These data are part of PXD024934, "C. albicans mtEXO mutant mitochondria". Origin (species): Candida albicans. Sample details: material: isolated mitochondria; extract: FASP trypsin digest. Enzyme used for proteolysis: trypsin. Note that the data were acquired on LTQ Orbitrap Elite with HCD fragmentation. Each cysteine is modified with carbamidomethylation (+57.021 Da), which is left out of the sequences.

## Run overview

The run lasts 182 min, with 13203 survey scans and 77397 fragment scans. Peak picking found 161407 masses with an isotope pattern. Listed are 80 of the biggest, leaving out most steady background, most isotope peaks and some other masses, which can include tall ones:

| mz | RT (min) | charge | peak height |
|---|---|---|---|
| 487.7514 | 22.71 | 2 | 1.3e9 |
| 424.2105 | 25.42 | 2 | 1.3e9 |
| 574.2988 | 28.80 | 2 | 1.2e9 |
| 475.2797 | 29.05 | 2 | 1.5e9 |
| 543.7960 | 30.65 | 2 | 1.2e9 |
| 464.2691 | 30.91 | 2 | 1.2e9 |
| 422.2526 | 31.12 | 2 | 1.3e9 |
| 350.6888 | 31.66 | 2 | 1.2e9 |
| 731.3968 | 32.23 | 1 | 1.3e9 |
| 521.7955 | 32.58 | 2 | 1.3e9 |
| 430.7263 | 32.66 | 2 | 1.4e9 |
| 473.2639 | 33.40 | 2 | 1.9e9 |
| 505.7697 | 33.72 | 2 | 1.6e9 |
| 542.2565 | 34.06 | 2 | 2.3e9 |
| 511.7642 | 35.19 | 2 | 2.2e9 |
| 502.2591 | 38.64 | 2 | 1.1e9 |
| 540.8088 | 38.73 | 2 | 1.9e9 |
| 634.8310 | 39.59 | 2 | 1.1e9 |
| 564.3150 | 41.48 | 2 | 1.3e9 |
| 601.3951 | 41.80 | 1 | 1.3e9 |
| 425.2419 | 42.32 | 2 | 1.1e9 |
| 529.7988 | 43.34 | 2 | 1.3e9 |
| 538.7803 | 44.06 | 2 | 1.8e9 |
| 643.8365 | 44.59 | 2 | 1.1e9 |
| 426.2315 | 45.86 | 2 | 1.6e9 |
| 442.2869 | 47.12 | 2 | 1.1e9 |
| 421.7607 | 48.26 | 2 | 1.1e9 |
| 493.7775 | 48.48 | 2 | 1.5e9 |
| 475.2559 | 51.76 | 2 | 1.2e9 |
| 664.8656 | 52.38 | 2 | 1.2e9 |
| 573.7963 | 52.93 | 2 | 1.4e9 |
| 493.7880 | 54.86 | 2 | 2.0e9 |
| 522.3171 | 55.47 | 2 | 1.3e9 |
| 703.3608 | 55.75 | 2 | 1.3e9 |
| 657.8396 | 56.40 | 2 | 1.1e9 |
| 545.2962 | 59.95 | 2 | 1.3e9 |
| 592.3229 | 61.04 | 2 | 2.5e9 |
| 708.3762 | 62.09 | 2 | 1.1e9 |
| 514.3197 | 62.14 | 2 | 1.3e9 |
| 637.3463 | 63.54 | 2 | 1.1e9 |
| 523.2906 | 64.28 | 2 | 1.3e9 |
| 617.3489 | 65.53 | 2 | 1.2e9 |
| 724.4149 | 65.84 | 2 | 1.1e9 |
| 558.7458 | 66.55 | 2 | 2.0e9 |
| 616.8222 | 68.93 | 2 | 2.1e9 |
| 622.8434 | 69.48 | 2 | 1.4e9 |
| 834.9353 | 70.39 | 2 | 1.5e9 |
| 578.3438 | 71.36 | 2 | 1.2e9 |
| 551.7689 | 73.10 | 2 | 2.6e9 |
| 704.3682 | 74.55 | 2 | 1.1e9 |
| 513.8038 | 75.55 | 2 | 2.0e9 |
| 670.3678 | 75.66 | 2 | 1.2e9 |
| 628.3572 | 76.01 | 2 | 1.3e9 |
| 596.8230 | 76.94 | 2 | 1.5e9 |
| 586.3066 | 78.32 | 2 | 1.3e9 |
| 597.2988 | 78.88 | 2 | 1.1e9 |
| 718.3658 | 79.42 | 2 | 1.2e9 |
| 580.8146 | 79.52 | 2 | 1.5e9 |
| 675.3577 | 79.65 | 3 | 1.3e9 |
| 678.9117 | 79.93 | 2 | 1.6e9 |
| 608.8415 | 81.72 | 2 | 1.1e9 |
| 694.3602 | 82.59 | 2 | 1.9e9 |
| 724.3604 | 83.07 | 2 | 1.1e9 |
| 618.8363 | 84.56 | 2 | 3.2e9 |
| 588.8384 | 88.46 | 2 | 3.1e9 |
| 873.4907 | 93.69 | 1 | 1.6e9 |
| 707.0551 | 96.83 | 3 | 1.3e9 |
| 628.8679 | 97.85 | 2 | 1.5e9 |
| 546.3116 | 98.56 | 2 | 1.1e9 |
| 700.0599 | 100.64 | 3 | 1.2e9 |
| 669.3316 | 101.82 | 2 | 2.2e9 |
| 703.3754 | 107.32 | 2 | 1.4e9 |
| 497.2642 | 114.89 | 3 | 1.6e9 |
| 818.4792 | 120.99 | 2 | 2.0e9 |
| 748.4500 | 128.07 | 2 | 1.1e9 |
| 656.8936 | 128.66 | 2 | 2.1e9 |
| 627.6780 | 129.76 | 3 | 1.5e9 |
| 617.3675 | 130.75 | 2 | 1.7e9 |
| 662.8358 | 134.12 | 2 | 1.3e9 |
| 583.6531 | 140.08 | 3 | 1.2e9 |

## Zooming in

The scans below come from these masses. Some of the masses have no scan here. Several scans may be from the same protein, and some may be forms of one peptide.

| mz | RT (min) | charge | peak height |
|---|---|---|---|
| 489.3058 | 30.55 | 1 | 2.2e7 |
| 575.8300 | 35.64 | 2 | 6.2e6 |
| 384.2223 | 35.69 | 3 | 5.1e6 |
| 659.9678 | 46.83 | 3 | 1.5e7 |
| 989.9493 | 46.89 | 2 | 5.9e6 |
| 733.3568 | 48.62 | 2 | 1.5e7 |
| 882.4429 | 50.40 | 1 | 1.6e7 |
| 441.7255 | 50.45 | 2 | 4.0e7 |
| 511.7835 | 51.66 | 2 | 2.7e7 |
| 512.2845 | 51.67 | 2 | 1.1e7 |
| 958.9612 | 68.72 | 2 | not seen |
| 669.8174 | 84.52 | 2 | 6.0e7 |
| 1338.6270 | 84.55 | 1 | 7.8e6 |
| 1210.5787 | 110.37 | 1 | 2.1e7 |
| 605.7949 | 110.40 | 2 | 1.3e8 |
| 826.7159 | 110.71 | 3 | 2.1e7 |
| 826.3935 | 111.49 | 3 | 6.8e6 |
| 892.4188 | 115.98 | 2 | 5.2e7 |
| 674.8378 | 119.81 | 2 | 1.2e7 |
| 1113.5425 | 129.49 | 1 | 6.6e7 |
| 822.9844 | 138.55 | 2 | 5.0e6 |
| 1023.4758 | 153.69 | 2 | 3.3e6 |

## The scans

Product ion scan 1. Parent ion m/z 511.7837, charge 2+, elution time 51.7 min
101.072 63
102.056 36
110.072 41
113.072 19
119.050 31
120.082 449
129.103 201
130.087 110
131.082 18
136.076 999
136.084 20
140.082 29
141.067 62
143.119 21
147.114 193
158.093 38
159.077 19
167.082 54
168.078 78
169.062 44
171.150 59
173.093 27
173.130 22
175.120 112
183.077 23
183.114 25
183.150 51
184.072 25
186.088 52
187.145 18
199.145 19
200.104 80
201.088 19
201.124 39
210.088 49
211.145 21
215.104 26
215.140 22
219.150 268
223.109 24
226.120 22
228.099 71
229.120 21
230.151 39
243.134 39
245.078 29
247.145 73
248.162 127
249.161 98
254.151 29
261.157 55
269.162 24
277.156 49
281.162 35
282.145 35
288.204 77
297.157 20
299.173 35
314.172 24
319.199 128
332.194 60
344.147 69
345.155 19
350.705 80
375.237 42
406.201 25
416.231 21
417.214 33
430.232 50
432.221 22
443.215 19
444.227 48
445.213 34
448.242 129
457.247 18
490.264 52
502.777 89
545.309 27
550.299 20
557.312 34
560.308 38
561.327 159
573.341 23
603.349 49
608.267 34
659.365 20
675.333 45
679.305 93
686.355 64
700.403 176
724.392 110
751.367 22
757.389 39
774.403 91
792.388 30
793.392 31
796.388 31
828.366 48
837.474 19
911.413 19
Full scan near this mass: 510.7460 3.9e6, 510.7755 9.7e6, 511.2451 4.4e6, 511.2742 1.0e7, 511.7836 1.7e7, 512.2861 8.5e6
Ranking: {"QGLYLEATK": 0.99}
Source protein: Hgt19p (HGT19, Q5A7L9)
Peak identities: 147.114: y1+ +K | 248.162: y2+ +T | 319.199: y3+ +A | 448.242: y4+ +E | 561.327: y5+ +L | 724.392: y6+ +Y | 837.474: y7+ +L | 186.088: b2+ +QG | 299.173: b3+ +L | 129.103: y1-H2O+ | 130.087: y1-NH3+ | 230.151: y2-H2O+ | 430.232: y4-H2O+ | 168.078: b2-H2O+ | 169.062: b2-NH3+ | 282.145: b3-NH3+ | 444.227: b4-H2O+ | 445.213: b4-NH3+ | 557.312: b5-H2O+ | 686.355: b6-H2O+ | 757.389: b7-H2O+ | 101.072: a1+ | 158.093: a2+ | 502.777: parent-H2O++ | 173.093: internal AT | 183.077: internal EA-H2O | 201.088: internal EA | 215.140: internal LE-CO | 243.134: internal LE | 249.161: internal LY-CO | 277.156: internal LY | 314.172: internal LEA | 406.201: internal YLE | 102.056: imm. E | 136.076: imm. Y

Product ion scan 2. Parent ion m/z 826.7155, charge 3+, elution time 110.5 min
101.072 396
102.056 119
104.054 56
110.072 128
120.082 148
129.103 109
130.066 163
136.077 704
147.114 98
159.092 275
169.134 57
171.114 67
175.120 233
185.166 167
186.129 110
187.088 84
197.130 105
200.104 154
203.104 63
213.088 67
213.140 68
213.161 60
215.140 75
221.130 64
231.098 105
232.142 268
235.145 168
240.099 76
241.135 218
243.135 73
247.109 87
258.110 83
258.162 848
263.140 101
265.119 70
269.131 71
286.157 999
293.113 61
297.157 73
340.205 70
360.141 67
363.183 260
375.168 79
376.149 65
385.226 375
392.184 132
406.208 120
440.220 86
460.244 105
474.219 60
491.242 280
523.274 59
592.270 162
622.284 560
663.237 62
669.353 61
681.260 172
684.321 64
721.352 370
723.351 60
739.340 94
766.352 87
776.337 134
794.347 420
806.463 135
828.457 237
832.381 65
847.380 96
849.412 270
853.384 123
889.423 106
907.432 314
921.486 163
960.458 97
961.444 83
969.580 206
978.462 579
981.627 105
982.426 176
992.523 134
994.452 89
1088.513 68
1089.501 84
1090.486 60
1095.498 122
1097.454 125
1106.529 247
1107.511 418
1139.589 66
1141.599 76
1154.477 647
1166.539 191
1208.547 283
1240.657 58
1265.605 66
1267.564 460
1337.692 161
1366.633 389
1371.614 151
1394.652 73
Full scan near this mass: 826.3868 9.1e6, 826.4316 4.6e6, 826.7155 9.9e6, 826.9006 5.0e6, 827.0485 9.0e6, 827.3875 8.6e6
Ranking: {"EGGEHGNILAQYTEEQVMQMGR as its M+1 isotope": 0.99}
Source protein: Hgt19p (HGT19, Q5A7L9)
Peak identities: 175.120: y1+ +R | 232.142: y2+ +G | 363.183: y3+ +M | 491.242: y4+ +Q | 622.284: y5+ +M | 721.352: y6+ +V | 849.412: y7+ +Q | 1208.547: y10+ +TEE | 1371.614: y11+ +Y | 681.260: b7+ | 794.347: b8+ +I | 907.432: b9+ +L | 978.462: b10+ +A | 1106.529: b11+ +Q | 474.219: y4-NH3+ | 832.381: y7-NH3+ | 776.337: b8-H2O+ | 889.423: b9-H2O+ | 960.458: b10-H2O+ | 961.444: b10-NH3+ | 1088.513: b11-H2O+ | 1089.501: b11-NH3+ | 102.056: a1+ | 766.352: a8+ | 360.141: internal TEE | 101.072: imm. Q | 104.054: imm. M | 110.072: imm. H | 136.077: imm. Y

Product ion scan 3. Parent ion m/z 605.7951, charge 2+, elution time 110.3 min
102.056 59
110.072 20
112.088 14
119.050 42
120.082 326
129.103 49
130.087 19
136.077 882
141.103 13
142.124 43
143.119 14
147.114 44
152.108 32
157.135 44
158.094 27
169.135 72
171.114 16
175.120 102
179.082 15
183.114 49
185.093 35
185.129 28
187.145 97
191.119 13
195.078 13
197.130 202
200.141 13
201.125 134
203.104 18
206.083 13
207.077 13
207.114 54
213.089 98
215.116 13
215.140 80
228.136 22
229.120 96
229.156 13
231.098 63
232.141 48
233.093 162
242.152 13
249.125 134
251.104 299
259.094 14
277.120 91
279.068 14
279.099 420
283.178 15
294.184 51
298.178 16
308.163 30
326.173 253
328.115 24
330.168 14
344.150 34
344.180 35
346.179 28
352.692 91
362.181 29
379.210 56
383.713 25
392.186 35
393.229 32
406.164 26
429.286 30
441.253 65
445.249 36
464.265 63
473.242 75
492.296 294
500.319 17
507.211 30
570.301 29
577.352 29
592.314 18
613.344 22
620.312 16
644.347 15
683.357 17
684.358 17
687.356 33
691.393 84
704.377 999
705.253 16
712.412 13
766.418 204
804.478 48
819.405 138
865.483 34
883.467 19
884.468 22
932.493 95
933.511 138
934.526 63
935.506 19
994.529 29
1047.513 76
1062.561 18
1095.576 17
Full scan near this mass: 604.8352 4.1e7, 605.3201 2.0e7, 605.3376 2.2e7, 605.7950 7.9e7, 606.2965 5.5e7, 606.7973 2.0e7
Ranking: {"YDLDPDLFGR": 0.99}
Source protein: Hgt19p (HGT19, Q5A7L9)
Peak identities: 175.120: y1+ +R | 232.141: y2+ +G | 379.210: y3+ +F | 492.296: y4+ +L | 704.377: y6+ +PD | 352.692: y6++ | 819.405: y7+ +D | 932.493: y8+ +L | 1047.513: y9+ +D | 279.099: b2+ +YD | 392.186: b3+ +L | 507.211: b4+ +D | 158.094: y1-NH3+ | 215.116: y2-NH3+ | 362.181: y3-NH3+ | 687.356: y6-NH3+ | 344.180: y6-NH3++ | 251.104: a2+ | 185.093: internal DP-CO | 201.125: internal DL-CO | 213.089: internal DP | 229.120: internal DL | 326.173: internal LDP | 328.115: internal DPD | 344.150: internal DLD | 473.242: internal PDLF | 112.088: imm. R-NH3 | 120.082: imm. F | 136.077: imm. Y
Further peaks fit a co-eluting peptide: LTEVPVEFFK/2 at m/z 604.84, with 147.114: y1+ | 215.140: b2+ | 294.184: y2+ | 441.253: y3+ | 766.418: y6+ | 865.483: y7+ | 994.529: y8+ | 1062.561: b9+ | 1095.576: y9+

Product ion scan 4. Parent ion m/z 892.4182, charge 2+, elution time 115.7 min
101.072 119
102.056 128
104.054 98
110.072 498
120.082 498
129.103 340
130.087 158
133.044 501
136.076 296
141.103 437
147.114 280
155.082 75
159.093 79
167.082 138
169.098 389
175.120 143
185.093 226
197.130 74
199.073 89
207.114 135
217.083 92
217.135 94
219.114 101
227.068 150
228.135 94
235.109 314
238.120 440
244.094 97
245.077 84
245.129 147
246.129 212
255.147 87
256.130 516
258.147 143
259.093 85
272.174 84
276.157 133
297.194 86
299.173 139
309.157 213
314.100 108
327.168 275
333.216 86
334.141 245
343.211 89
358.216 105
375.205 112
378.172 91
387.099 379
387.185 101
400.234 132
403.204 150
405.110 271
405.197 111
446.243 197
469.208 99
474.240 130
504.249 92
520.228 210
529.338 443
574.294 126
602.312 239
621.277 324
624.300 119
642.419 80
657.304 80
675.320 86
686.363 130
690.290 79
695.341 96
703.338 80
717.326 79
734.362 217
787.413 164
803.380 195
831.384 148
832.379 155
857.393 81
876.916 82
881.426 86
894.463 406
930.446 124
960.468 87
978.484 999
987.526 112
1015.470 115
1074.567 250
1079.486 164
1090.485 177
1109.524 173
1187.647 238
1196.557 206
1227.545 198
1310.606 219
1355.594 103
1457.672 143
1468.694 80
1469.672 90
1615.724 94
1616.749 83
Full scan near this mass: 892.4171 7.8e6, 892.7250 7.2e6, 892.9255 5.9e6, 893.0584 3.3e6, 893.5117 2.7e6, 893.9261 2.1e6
Ranking: {"APSAFNSMPFLTDEEK": 0.99}
Source protein: Hgt19p (HGT19, Q5A7L9)
Peak identities: 147.114: y1+ +K | 276.157: y2+ +E | 405.197: y3+ +E | 520.228: y4+ +D | 621.277: y5+ +T | 734.362: y6+ +L | 881.426: y7+ +F | 978.484: y8+ +P | 1109.524: y9+ +M | 1196.557: y10+ +S | 1310.606: y11+ +N | 1457.672: y12+ +F | 169.098: b2+ +AP | 256.130: b3+ +S | 327.168: b4+ +A | 474.240: b5+ +F | 675.320: b7+ +NS | 129.103: y1-H2O+ | 130.087: y1-NH3+ | 258.147: y2-H2O+ | 960.468: y8-H2O+ | 238.120: b3-H2O+ | 309.157: b4-H2O+ | 657.304: b7-H2O+ | 141.103: a2+ | 228.135: a3+ | 299.173: a4+ | 446.243: a5+ | 358.216: internal PFL | 574.294: internal PFLTD | 703.338: internal PFLTDE | 102.056: imm. E | 104.054: imm. M | 120.082: imm. F

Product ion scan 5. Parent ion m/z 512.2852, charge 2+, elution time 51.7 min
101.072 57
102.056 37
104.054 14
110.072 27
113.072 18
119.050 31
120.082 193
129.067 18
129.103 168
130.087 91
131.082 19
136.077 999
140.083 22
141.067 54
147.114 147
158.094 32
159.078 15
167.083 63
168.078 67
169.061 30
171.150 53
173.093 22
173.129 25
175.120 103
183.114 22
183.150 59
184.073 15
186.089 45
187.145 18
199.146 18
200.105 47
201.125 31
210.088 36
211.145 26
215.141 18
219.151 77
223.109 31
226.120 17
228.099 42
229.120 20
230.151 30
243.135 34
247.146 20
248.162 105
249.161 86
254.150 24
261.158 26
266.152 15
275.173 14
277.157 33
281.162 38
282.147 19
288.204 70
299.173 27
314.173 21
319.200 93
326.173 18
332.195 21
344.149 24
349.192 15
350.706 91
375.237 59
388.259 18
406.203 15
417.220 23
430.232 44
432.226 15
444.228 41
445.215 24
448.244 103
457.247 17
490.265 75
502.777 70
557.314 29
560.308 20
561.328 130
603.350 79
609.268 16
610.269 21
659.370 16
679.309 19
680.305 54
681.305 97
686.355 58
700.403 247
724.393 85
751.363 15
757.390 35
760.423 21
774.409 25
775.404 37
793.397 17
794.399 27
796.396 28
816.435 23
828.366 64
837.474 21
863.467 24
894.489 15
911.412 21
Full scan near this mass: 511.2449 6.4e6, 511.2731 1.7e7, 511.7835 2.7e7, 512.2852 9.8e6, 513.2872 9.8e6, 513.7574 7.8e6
Ranking: {"QGLYLEATK as its M+1 isotope": 0.99}
Source protein: Hgt19p (HGT19, Q5A7L9)
Peak identities: 147.114: y1+ +K | 248.162: y2+ +T | 319.200: y3+ +A | 448.244: y4+ +E | 561.328: y5+ +L | 724.393: y6+ +Y | 837.474: y7+ +L | 186.089: b2+ +QG | 299.173: b3+ +L | 775.404: b7+ | 129.103: y1-H2O+ | 130.087: y1-NH3+ | 230.151: y2-H2O+ | 430.232: y4-H2O+ | 168.078: b2-H2O+ | 169.061: b2-NH3+ | 282.147: b3-NH3+ | 444.228: b4-H2O+ | 445.215: b4-NH3+ | 557.314: b5-H2O+ | 686.355: b6-H2O+ | 757.390: b7-H2O+ | 101.072: a1+ | 158.094: a2+ | 502.777: parent-H2O++ | 173.093: internal AT | 215.141: internal LE-CO | 243.135: internal LE | 249.161: internal LY-CO | 277.157: internal LY | 314.173: internal LEA | 406.203: internal YLE | 102.056: imm. E | 136.077: imm. Y

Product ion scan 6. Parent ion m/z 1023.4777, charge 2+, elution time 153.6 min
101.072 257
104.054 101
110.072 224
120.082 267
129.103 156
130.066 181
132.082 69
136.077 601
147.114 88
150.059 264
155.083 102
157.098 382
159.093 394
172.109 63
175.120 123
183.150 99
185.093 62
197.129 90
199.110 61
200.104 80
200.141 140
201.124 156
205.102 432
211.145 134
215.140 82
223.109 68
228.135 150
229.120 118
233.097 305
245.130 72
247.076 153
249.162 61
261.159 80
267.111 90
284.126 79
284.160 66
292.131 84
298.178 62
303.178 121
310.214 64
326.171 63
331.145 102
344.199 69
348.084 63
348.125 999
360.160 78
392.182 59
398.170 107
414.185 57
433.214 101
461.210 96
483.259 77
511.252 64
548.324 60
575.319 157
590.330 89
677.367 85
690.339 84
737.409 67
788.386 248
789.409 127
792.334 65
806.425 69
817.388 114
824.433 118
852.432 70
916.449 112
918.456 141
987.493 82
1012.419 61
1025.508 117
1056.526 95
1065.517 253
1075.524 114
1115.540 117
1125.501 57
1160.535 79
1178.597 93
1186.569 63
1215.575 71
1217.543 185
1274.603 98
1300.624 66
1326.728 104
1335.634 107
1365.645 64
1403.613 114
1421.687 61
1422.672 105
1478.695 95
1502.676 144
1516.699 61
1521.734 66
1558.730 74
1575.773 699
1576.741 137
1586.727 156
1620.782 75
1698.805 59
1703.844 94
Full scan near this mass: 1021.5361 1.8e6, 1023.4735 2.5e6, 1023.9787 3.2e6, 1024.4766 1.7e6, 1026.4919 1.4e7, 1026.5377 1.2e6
Ranking: unknown

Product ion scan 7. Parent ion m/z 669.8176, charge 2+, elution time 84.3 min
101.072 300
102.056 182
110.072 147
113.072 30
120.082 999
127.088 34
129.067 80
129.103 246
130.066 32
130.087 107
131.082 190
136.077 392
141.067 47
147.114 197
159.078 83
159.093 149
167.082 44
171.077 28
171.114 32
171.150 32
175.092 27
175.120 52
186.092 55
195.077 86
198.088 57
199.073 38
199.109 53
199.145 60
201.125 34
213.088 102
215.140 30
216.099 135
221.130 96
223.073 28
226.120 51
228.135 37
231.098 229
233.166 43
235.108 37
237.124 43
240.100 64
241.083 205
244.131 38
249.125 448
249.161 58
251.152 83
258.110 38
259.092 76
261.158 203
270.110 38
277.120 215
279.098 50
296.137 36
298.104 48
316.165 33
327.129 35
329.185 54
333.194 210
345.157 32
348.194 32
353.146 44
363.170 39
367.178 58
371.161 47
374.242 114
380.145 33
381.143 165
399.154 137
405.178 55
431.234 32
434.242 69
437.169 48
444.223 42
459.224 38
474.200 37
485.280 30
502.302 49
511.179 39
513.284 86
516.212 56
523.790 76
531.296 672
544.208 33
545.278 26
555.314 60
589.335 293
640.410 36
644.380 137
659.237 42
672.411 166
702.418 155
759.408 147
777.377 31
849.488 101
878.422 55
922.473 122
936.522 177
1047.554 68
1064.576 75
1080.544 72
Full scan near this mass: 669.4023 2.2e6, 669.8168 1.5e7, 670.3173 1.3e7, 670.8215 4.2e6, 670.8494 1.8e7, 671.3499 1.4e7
Ranking: {"EEGTYDIPTWK": 0.99}
Source protein: Hgt19p (HGT19, Q5A7L9)
Peak identities: 147.114: y1+ +K | 333.194: y2+ +W | 434.242: y3+ +T | 531.296: y4+ +P | 644.380: y5+ +I | 759.408: y6+ +D | 922.473: y7+ +Y | 1080.544: y9+ +GT | 259.092: b2+ +EE | 129.103: y1-H2O+ | 130.087: y1-NH3+ | 316.165: y2-NH3+ | 513.284: y4-H2O+ | 241.083: b2-H2O+ | 298.104: b3-H2O+ | 399.154: b4-H2O+ | 102.056: a1+ | 231.098: a2+ | 380.145: internal TYD | 437.169: internal GTYD | 136.077: imm. Y | 159.093: imm. W

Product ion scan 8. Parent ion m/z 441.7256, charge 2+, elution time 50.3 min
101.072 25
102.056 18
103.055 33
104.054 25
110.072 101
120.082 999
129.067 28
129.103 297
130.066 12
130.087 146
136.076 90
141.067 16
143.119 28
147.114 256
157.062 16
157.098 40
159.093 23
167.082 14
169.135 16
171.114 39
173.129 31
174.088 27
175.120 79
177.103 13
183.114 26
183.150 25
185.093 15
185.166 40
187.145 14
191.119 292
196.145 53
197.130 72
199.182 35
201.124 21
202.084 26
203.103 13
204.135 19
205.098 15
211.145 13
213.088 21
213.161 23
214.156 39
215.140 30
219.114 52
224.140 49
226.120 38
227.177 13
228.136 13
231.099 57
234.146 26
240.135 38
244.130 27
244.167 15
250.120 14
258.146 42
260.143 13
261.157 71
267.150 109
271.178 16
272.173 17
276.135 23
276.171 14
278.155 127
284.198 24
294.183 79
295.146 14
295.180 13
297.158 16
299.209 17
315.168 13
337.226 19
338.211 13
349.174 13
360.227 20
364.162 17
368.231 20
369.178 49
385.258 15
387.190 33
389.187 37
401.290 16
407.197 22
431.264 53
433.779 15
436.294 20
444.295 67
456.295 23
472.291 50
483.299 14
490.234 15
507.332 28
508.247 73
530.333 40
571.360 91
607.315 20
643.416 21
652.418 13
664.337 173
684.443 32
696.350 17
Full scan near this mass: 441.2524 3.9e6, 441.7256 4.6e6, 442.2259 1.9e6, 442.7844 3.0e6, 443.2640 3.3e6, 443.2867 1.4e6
Ranking: {"AFGVTEMK": 0.99}
Source protein: Hgt19p (HGT19, Q5A7L9)
Peak identities: 147.114: y1+ +K | 278.155: y2+ +M | 407.197: y3+ +E | 508.247: y4+ +T | 607.315: y5+ +V | 664.337: y6+ +G | 219.114: b2+ +AF | 276.135: b3+ +G | 129.103: y1-H2O+ | 130.087: y1-NH3+ | 260.143: y2-H2O+ | 389.187: y3-H2O+ | 490.234: y4-H2O+ | 191.119: a2+ | 157.098: internal GV | 173.129: internal VT-CO | 177.103: internal FG-CO | 183.114: internal VT-H2O | 201.124: internal VT | 203.103: internal TE-CO | 205.098: internal FG | 213.088: internal TE-H2O | 231.099: internal TE | 240.135: internal GVT-H2O | 258.146: internal GVT | 387.190: internal GVTE | 102.056: imm. E | 104.054: imm. M | 120.082: imm. F

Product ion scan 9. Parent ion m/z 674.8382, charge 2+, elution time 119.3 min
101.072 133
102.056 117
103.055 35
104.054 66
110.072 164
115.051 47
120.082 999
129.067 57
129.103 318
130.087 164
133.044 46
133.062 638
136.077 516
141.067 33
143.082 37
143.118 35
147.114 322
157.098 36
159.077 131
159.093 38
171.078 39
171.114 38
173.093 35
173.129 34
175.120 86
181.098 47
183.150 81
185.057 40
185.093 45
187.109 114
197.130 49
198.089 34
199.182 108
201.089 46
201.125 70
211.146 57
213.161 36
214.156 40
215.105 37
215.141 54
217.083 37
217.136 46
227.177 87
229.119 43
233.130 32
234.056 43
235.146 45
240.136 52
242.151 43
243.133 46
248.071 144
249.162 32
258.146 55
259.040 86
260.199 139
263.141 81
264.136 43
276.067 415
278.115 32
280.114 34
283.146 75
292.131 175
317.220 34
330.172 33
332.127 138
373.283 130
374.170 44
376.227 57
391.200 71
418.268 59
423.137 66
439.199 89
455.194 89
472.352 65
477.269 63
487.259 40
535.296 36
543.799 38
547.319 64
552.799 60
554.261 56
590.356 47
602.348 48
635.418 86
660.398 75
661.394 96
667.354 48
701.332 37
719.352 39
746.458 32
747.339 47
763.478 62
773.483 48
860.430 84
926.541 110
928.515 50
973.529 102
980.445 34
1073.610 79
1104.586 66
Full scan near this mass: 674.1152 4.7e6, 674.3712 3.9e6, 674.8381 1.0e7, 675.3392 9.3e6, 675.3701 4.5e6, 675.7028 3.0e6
Ranking: {"DCFYQYVLLK": 0.99}
Source protein: Hgt19p (HGT19, Q5A7L9)
Peak identities: 147.114: y1+ +K | 260.199: y2+ +L | 373.283: y3+ +L | 472.352: y4+ +V | 635.418: y5+ +Y | 763.478: y6+ +Q | 926.541: y7+ +Y | 1073.610: y8+ +F | 276.067: b2+ +DC | 423.137: b3+ +F | 129.103: y1-H2O+ | 130.087: y1-NH3+ | 248.071: a2+ | 376.227: internal YVL | 391.200: internal QYV | 439.199: internal FYQ | 455.194: internal YQY | 554.261: internal YQYV | 101.072: imm. Q | 120.082: imm. F | 133.044: imm. C(cam) | 136.077: imm. Y

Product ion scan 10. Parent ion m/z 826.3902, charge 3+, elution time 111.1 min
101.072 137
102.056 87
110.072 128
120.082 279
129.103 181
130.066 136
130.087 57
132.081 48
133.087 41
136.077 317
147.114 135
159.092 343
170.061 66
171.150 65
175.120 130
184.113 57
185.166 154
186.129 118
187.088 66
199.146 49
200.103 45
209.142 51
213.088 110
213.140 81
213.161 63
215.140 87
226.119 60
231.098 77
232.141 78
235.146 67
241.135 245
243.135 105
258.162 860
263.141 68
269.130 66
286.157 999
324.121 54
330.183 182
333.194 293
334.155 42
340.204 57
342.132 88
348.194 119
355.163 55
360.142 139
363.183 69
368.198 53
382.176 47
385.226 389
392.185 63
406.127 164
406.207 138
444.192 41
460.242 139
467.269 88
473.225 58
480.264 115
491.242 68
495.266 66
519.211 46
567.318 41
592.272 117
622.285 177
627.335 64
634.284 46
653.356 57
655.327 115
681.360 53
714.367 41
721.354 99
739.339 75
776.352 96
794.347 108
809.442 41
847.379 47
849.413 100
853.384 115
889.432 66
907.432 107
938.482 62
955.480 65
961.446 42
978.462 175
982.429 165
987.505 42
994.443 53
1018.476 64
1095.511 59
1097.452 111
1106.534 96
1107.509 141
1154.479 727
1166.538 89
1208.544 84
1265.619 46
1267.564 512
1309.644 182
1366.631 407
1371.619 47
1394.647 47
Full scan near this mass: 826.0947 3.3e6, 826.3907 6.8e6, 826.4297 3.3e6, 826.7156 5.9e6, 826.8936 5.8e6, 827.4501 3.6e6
Ranking: {"EGGEHGNILAQYTEEQVMQMGR": 0.90}
Source protein: Hgt19p (HGT19, Q5A7L9)
Peak identities: 175.120: y1+ +R | 232.141: y2+ +G | 363.183: y3+ +M | 491.242: y4+ +Q | 622.285: y5+ +M | 721.354: y6+ +V | 849.413: y7+ +Q | 1107.509: y9+ +EE | 1208.544: y10+ +T | 1371.619: y11+ +Y | 794.347: b8+ | 907.432: b9+ +L | 978.462: b10+ +A | 1106.534: b11+ +Q | 889.432: b9-H2O+ | 961.446: b10-NH3+ | 102.056: a1+ | 101.072: imm. Q | 110.072: imm. H | 136.077: imm. Y

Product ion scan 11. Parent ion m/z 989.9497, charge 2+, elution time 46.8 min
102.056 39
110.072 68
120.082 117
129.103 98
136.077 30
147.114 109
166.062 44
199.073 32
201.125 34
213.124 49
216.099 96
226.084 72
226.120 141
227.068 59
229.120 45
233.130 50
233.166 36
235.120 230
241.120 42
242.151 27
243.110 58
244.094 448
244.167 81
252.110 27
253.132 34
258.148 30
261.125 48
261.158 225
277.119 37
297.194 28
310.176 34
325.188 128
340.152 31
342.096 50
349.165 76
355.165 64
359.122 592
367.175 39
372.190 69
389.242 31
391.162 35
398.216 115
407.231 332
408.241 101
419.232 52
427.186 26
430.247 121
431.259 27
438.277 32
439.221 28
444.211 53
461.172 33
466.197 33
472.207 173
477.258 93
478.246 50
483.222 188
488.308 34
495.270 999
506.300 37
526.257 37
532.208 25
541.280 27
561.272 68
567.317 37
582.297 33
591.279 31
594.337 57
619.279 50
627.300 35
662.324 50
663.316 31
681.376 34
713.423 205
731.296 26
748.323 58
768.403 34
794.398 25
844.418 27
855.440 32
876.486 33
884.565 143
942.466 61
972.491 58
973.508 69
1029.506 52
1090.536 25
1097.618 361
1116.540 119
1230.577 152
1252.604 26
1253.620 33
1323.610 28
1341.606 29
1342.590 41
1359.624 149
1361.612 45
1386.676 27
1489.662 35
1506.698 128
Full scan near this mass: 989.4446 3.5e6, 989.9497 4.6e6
Ranking: {"NEDLFENSSSSSSVPHNK as its M+1 isotope": 0.99}
Source protein: Hgt19p (HGT19, Q5A7L9)
Peak identities: 147.114: y1+ +K | 261.158: y2+ +N | 398.216: y3+ +H | 495.270: y4+ +P | 594.337: y5+ +V | 681.376: y6+ +S | 768.403: y7+ +S | 855.440: y8+ +S | 942.466: y9+ +S | 1029.506: y10+ +S | 1116.540: y11+ +S | 1230.577: y12+ +N | 1359.624: y13+ +E | 1506.698: y14+ +F | 244.094: b2+ +NE | 359.122: b3+ +D | 472.207: b4+ +L | 619.279: b5+ +F | 748.323: b6+ +E | 129.103: y1-H2O+ | 477.258: y4-H2O+ | 478.246: y4-NH3+ | 1341.606: y13-H2O+ | 1342.590: y13-NH3+ | 1489.662: y14-NH3+ | 226.084: b2-H2O+ | 227.068: b2-NH3+ | 342.096: b3-NH3+ | 731.296: b6-NH3+ | 216.099: a2+ | 444.211: a4+ | 591.279: a5+ | 201.125: internal DL-CO | 229.120: internal DL | 235.120: internal PH | 252.110: internal HN | 277.119: internal FE | 349.165: internal PHN | 391.162: internal FEN | 102.056: imm. E | 110.072: imm. H | 120.082: imm. F

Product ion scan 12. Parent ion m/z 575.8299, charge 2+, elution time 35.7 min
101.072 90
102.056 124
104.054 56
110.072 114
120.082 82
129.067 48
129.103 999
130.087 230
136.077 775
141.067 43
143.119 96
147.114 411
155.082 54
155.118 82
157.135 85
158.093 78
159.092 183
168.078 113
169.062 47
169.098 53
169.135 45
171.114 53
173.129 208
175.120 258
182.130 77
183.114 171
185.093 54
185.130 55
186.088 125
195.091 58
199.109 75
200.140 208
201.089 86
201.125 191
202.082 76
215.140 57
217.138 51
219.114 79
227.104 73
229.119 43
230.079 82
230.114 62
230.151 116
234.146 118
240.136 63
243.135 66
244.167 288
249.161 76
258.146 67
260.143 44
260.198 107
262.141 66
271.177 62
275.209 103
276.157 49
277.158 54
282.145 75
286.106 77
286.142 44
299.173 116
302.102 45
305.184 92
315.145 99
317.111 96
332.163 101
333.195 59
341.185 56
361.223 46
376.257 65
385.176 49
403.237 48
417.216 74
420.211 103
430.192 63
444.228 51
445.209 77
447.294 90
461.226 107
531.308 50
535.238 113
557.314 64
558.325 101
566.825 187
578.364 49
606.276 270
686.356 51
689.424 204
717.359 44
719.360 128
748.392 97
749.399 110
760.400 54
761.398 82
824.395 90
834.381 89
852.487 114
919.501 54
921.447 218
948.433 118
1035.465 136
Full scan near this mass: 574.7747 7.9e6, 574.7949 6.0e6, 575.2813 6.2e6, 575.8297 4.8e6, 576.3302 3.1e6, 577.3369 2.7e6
Compared with scan 1, the neutral mass is about 128.09 Da heavier. The peaks in common include scan 1's b2+, b3+ and y1+. Shifted by that mass: scan 1's y2+ to 376.257 (y3+ here), y3+ to 447.294 (y4+ here), y5+ to 689.424 (y6+ here), y6+ to 852.487 (y7+ here).
Ranking: {"QGLYLEATKK": 0.99}
Source protein: Hgt19p (HGT19, Q5A7L9)
Peak identities: 147.114: y1+ +K | 275.209: y2+ +K | 376.257: y3+ +T | 447.294: y4+ +A | 689.424: y6+ +LE | 852.487: y7+ +Y | 186.088: b2+ +QG | 299.173: b3+ +L | 129.103: y1-H2O+ | 130.087: y1-NH3+ | 558.325: y5-H2O+ | 168.078: b2-H2O+ | 169.062: b2-NH3+ | 282.145: b3-NH3+ | 444.228: b4-H2O+ | 445.209: b4-NH3+ | 557.314: b5-H2O+ | 686.356: b6-H2O+ | 101.072: a1+ | 158.093: a2+ | 271.177: a3+ | 566.825: parent-H2O++ | 102.056: imm. E | 136.077: imm. Y

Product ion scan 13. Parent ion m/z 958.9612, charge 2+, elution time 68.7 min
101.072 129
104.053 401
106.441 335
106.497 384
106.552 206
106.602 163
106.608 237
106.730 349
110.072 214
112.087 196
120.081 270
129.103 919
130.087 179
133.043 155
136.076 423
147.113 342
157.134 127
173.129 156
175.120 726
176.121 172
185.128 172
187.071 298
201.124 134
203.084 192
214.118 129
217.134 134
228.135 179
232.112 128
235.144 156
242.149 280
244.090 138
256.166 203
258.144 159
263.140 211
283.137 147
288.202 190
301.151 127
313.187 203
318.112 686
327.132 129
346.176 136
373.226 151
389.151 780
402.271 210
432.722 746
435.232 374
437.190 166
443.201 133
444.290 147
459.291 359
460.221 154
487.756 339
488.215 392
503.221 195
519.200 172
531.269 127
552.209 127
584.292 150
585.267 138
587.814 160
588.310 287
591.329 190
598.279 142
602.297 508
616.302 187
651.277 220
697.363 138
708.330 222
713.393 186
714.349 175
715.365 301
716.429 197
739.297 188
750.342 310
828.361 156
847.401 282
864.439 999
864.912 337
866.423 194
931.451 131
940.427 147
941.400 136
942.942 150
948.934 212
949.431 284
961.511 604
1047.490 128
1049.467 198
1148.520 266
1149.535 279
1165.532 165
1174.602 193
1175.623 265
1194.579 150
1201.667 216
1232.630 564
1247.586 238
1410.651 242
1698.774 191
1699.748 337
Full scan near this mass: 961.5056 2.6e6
Ranking: unassigned

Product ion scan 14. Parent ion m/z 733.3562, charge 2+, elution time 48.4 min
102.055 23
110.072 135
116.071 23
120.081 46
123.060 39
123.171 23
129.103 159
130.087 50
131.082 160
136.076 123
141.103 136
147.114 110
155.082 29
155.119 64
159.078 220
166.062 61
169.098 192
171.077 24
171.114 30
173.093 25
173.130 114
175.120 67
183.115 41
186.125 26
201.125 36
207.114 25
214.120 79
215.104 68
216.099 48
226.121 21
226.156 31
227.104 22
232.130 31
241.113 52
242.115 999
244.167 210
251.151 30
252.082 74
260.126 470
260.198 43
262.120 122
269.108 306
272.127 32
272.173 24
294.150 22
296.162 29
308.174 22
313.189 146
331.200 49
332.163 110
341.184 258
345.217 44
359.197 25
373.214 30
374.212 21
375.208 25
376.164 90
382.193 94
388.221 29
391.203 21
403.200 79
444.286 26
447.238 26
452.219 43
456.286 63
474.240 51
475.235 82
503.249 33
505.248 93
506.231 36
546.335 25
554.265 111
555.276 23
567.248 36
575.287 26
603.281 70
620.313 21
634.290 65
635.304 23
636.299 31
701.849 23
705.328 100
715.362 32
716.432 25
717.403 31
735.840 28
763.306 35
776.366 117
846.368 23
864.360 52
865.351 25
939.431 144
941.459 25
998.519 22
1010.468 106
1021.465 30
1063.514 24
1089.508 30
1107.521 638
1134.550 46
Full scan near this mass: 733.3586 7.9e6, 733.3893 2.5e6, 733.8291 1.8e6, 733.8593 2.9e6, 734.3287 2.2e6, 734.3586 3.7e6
Ranking: {"SATVPAYAAECTPK": 0.99}
Source protein: Hgt19p (HGT19, Q5A7L9)
Peak identities: 147.114: y1+ +K | 244.167: y2+ +P | 345.217: y3+ +T | 505.248: y4+ +C | 634.290: y5+ +E | 705.328: y6+ +A | 776.366: y7+ +A | 939.431: y8+ +Y | 1010.468: y9+ +A | 1107.521: y10+ +P | 554.265: y10++ | 159.078: b2+ +SA | 260.126: b3+ +T | 359.197: b4+ +V | 129.103: y1-H2O+ | 130.087: y1-NH3+ | 226.156: y2-H2O+ | 1089.508: y10-H2O+ | 242.115: b3-H2O+ | 341.184: b4-H2O+ | 131.082: a2+ | 232.130: a3+ | 331.200: a4+ | 141.103: internal PA-CO | 155.082: internal AT-H2O | 169.098: internal PA | 173.093: internal AT | 173.130: internal TV-CO | 183.115: internal TV-H2O | 201.125: internal TV | 272.127: internal AAE | 332.163: internal PAY | 403.200: internal PAYA | 474.240: internal PAYAA | 603.281: internal PAYAAE | 102.055: imm. E | 136.076: imm. Y

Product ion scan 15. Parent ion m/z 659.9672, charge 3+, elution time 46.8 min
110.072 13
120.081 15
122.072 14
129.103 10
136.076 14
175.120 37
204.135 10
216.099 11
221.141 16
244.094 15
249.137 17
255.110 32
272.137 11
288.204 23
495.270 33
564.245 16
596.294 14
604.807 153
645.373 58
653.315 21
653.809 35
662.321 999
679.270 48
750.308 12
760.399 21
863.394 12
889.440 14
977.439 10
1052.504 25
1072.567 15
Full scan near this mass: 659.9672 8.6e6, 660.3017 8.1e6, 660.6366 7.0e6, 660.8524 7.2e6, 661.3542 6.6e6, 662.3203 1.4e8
Ranking: {"NEDLFENSSSSSSVPHNK": 0.60}
Source protein: Hgt19p (HGT19, Q5A7L9), if the peptide is right
Peak identities: 495.270: y4+ | 244.094: b2+ +NE | 129.103: y1-H2O+ | 216.099: a2+ | 110.072: imm. H | 120.081: imm. F

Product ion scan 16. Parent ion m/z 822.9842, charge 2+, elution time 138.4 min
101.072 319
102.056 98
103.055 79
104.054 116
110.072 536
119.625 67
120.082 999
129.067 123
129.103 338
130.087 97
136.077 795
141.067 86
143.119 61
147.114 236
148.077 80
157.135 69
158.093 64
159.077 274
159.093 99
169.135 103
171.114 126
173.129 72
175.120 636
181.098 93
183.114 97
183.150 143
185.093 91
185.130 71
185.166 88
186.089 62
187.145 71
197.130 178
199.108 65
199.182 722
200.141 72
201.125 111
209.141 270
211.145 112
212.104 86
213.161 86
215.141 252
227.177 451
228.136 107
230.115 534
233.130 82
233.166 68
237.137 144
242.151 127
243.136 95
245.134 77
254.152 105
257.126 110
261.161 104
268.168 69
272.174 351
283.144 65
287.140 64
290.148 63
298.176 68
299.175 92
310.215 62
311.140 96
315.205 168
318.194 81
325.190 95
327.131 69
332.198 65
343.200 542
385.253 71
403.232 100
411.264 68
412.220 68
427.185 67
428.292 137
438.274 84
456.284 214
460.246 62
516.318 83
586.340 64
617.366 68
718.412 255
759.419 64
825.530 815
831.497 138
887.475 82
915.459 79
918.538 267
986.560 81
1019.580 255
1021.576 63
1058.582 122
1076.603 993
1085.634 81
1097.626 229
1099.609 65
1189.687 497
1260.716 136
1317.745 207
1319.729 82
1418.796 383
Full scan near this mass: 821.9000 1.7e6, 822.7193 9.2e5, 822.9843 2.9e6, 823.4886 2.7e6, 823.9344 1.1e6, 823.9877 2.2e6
Ranking: {"IITGALGTSITTILDR": 0.75}
Peak identities: 175.120: y1+ +R | 290.148: y2+ +D | 403.232: y3+ +L | 516.318: y4+ +I | 617.366: y5+ +T | 718.412: y6+ +T | 831.497: y7+ +I | 918.538: y8+ +S | 1019.580: y9+ +T | 1076.603: y10+ +G | 1189.687: y11+ +L | 1260.716: y12+ +A | 1317.745: y13+ +G | 1418.796: y14+ +T | 227.177: b2+ +II | 456.284: b5+ +TGA | 158.093: y1-NH3+ | 1058.582: y10-H2O+ | 586.340: y11-H2O++ | 310.215: b3-H2O+ | 438.274: b5-H2O+ | 199.182: a2+ | 428.292: a5+ | 212.104: internal TGA-H2O | 230.115: internal TGA | 242.151: internal GAL | 299.175: internal GALG | 343.200: internal ITGA

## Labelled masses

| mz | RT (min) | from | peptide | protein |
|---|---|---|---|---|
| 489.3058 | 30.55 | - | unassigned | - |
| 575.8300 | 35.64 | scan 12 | QGLYLEATKK | HGT19 |
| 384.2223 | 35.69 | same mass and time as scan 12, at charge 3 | QGLYLEATKK | HGT19 |
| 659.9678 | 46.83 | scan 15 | NEDLFENSSSSSSVPHNK (uncertain) | HGT19, if the peptide is right |
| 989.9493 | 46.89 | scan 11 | NEDLFENSSSSSSVPHNK as its M+1 isotope | HGT19 |
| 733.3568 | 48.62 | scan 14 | SATVPAYAAECTPK | HGT19 |
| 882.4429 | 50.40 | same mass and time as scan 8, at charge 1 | AFGVTEMK | HGT19 |
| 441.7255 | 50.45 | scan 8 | AFGVTEMK | HGT19 |
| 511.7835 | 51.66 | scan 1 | QGLYLEATK | HGT19 |
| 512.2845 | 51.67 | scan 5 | QGLYLEATK as its M+1 isotope | HGT19 |
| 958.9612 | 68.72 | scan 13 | unassigned | - |
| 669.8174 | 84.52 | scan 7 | EEGTYDIPTWK | HGT19 |
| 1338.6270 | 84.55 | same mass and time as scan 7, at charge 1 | EEGTYDIPTWK | HGT19 |
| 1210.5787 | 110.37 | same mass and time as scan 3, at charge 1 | YDLDPDLFGR | HGT19 |
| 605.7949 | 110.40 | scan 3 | YDLDPDLFGR | HGT19 |
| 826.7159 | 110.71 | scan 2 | EGGEHGNILAQYTEEQVMQMGR as its M+1 isotope | HGT19 |
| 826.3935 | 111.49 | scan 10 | EGGEHGNILAQYTEEQVMQMGR | HGT19 |
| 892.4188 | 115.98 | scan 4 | APSAFNSMPFLTDEEK | HGT19 |
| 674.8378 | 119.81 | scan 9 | DCFYQYVLLK | HGT19 |
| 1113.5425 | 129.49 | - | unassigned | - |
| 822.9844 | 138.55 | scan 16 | IITGALGTSITTILDR (uncertain) | - |
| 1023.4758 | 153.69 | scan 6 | unassigned | - |

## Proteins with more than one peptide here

- Scans 1, 2, 3, 4, 5, 7, 8, 9, 10, 11, 12 and 14: 10 peptides of Hgt19p (HGT19, Q5A7L9). These scans cover residues 11-28, 43-64, 70-79, 86-111, 149-156, 232-245 and 341-361 of its 630 residues. Scan 15 may belong here too.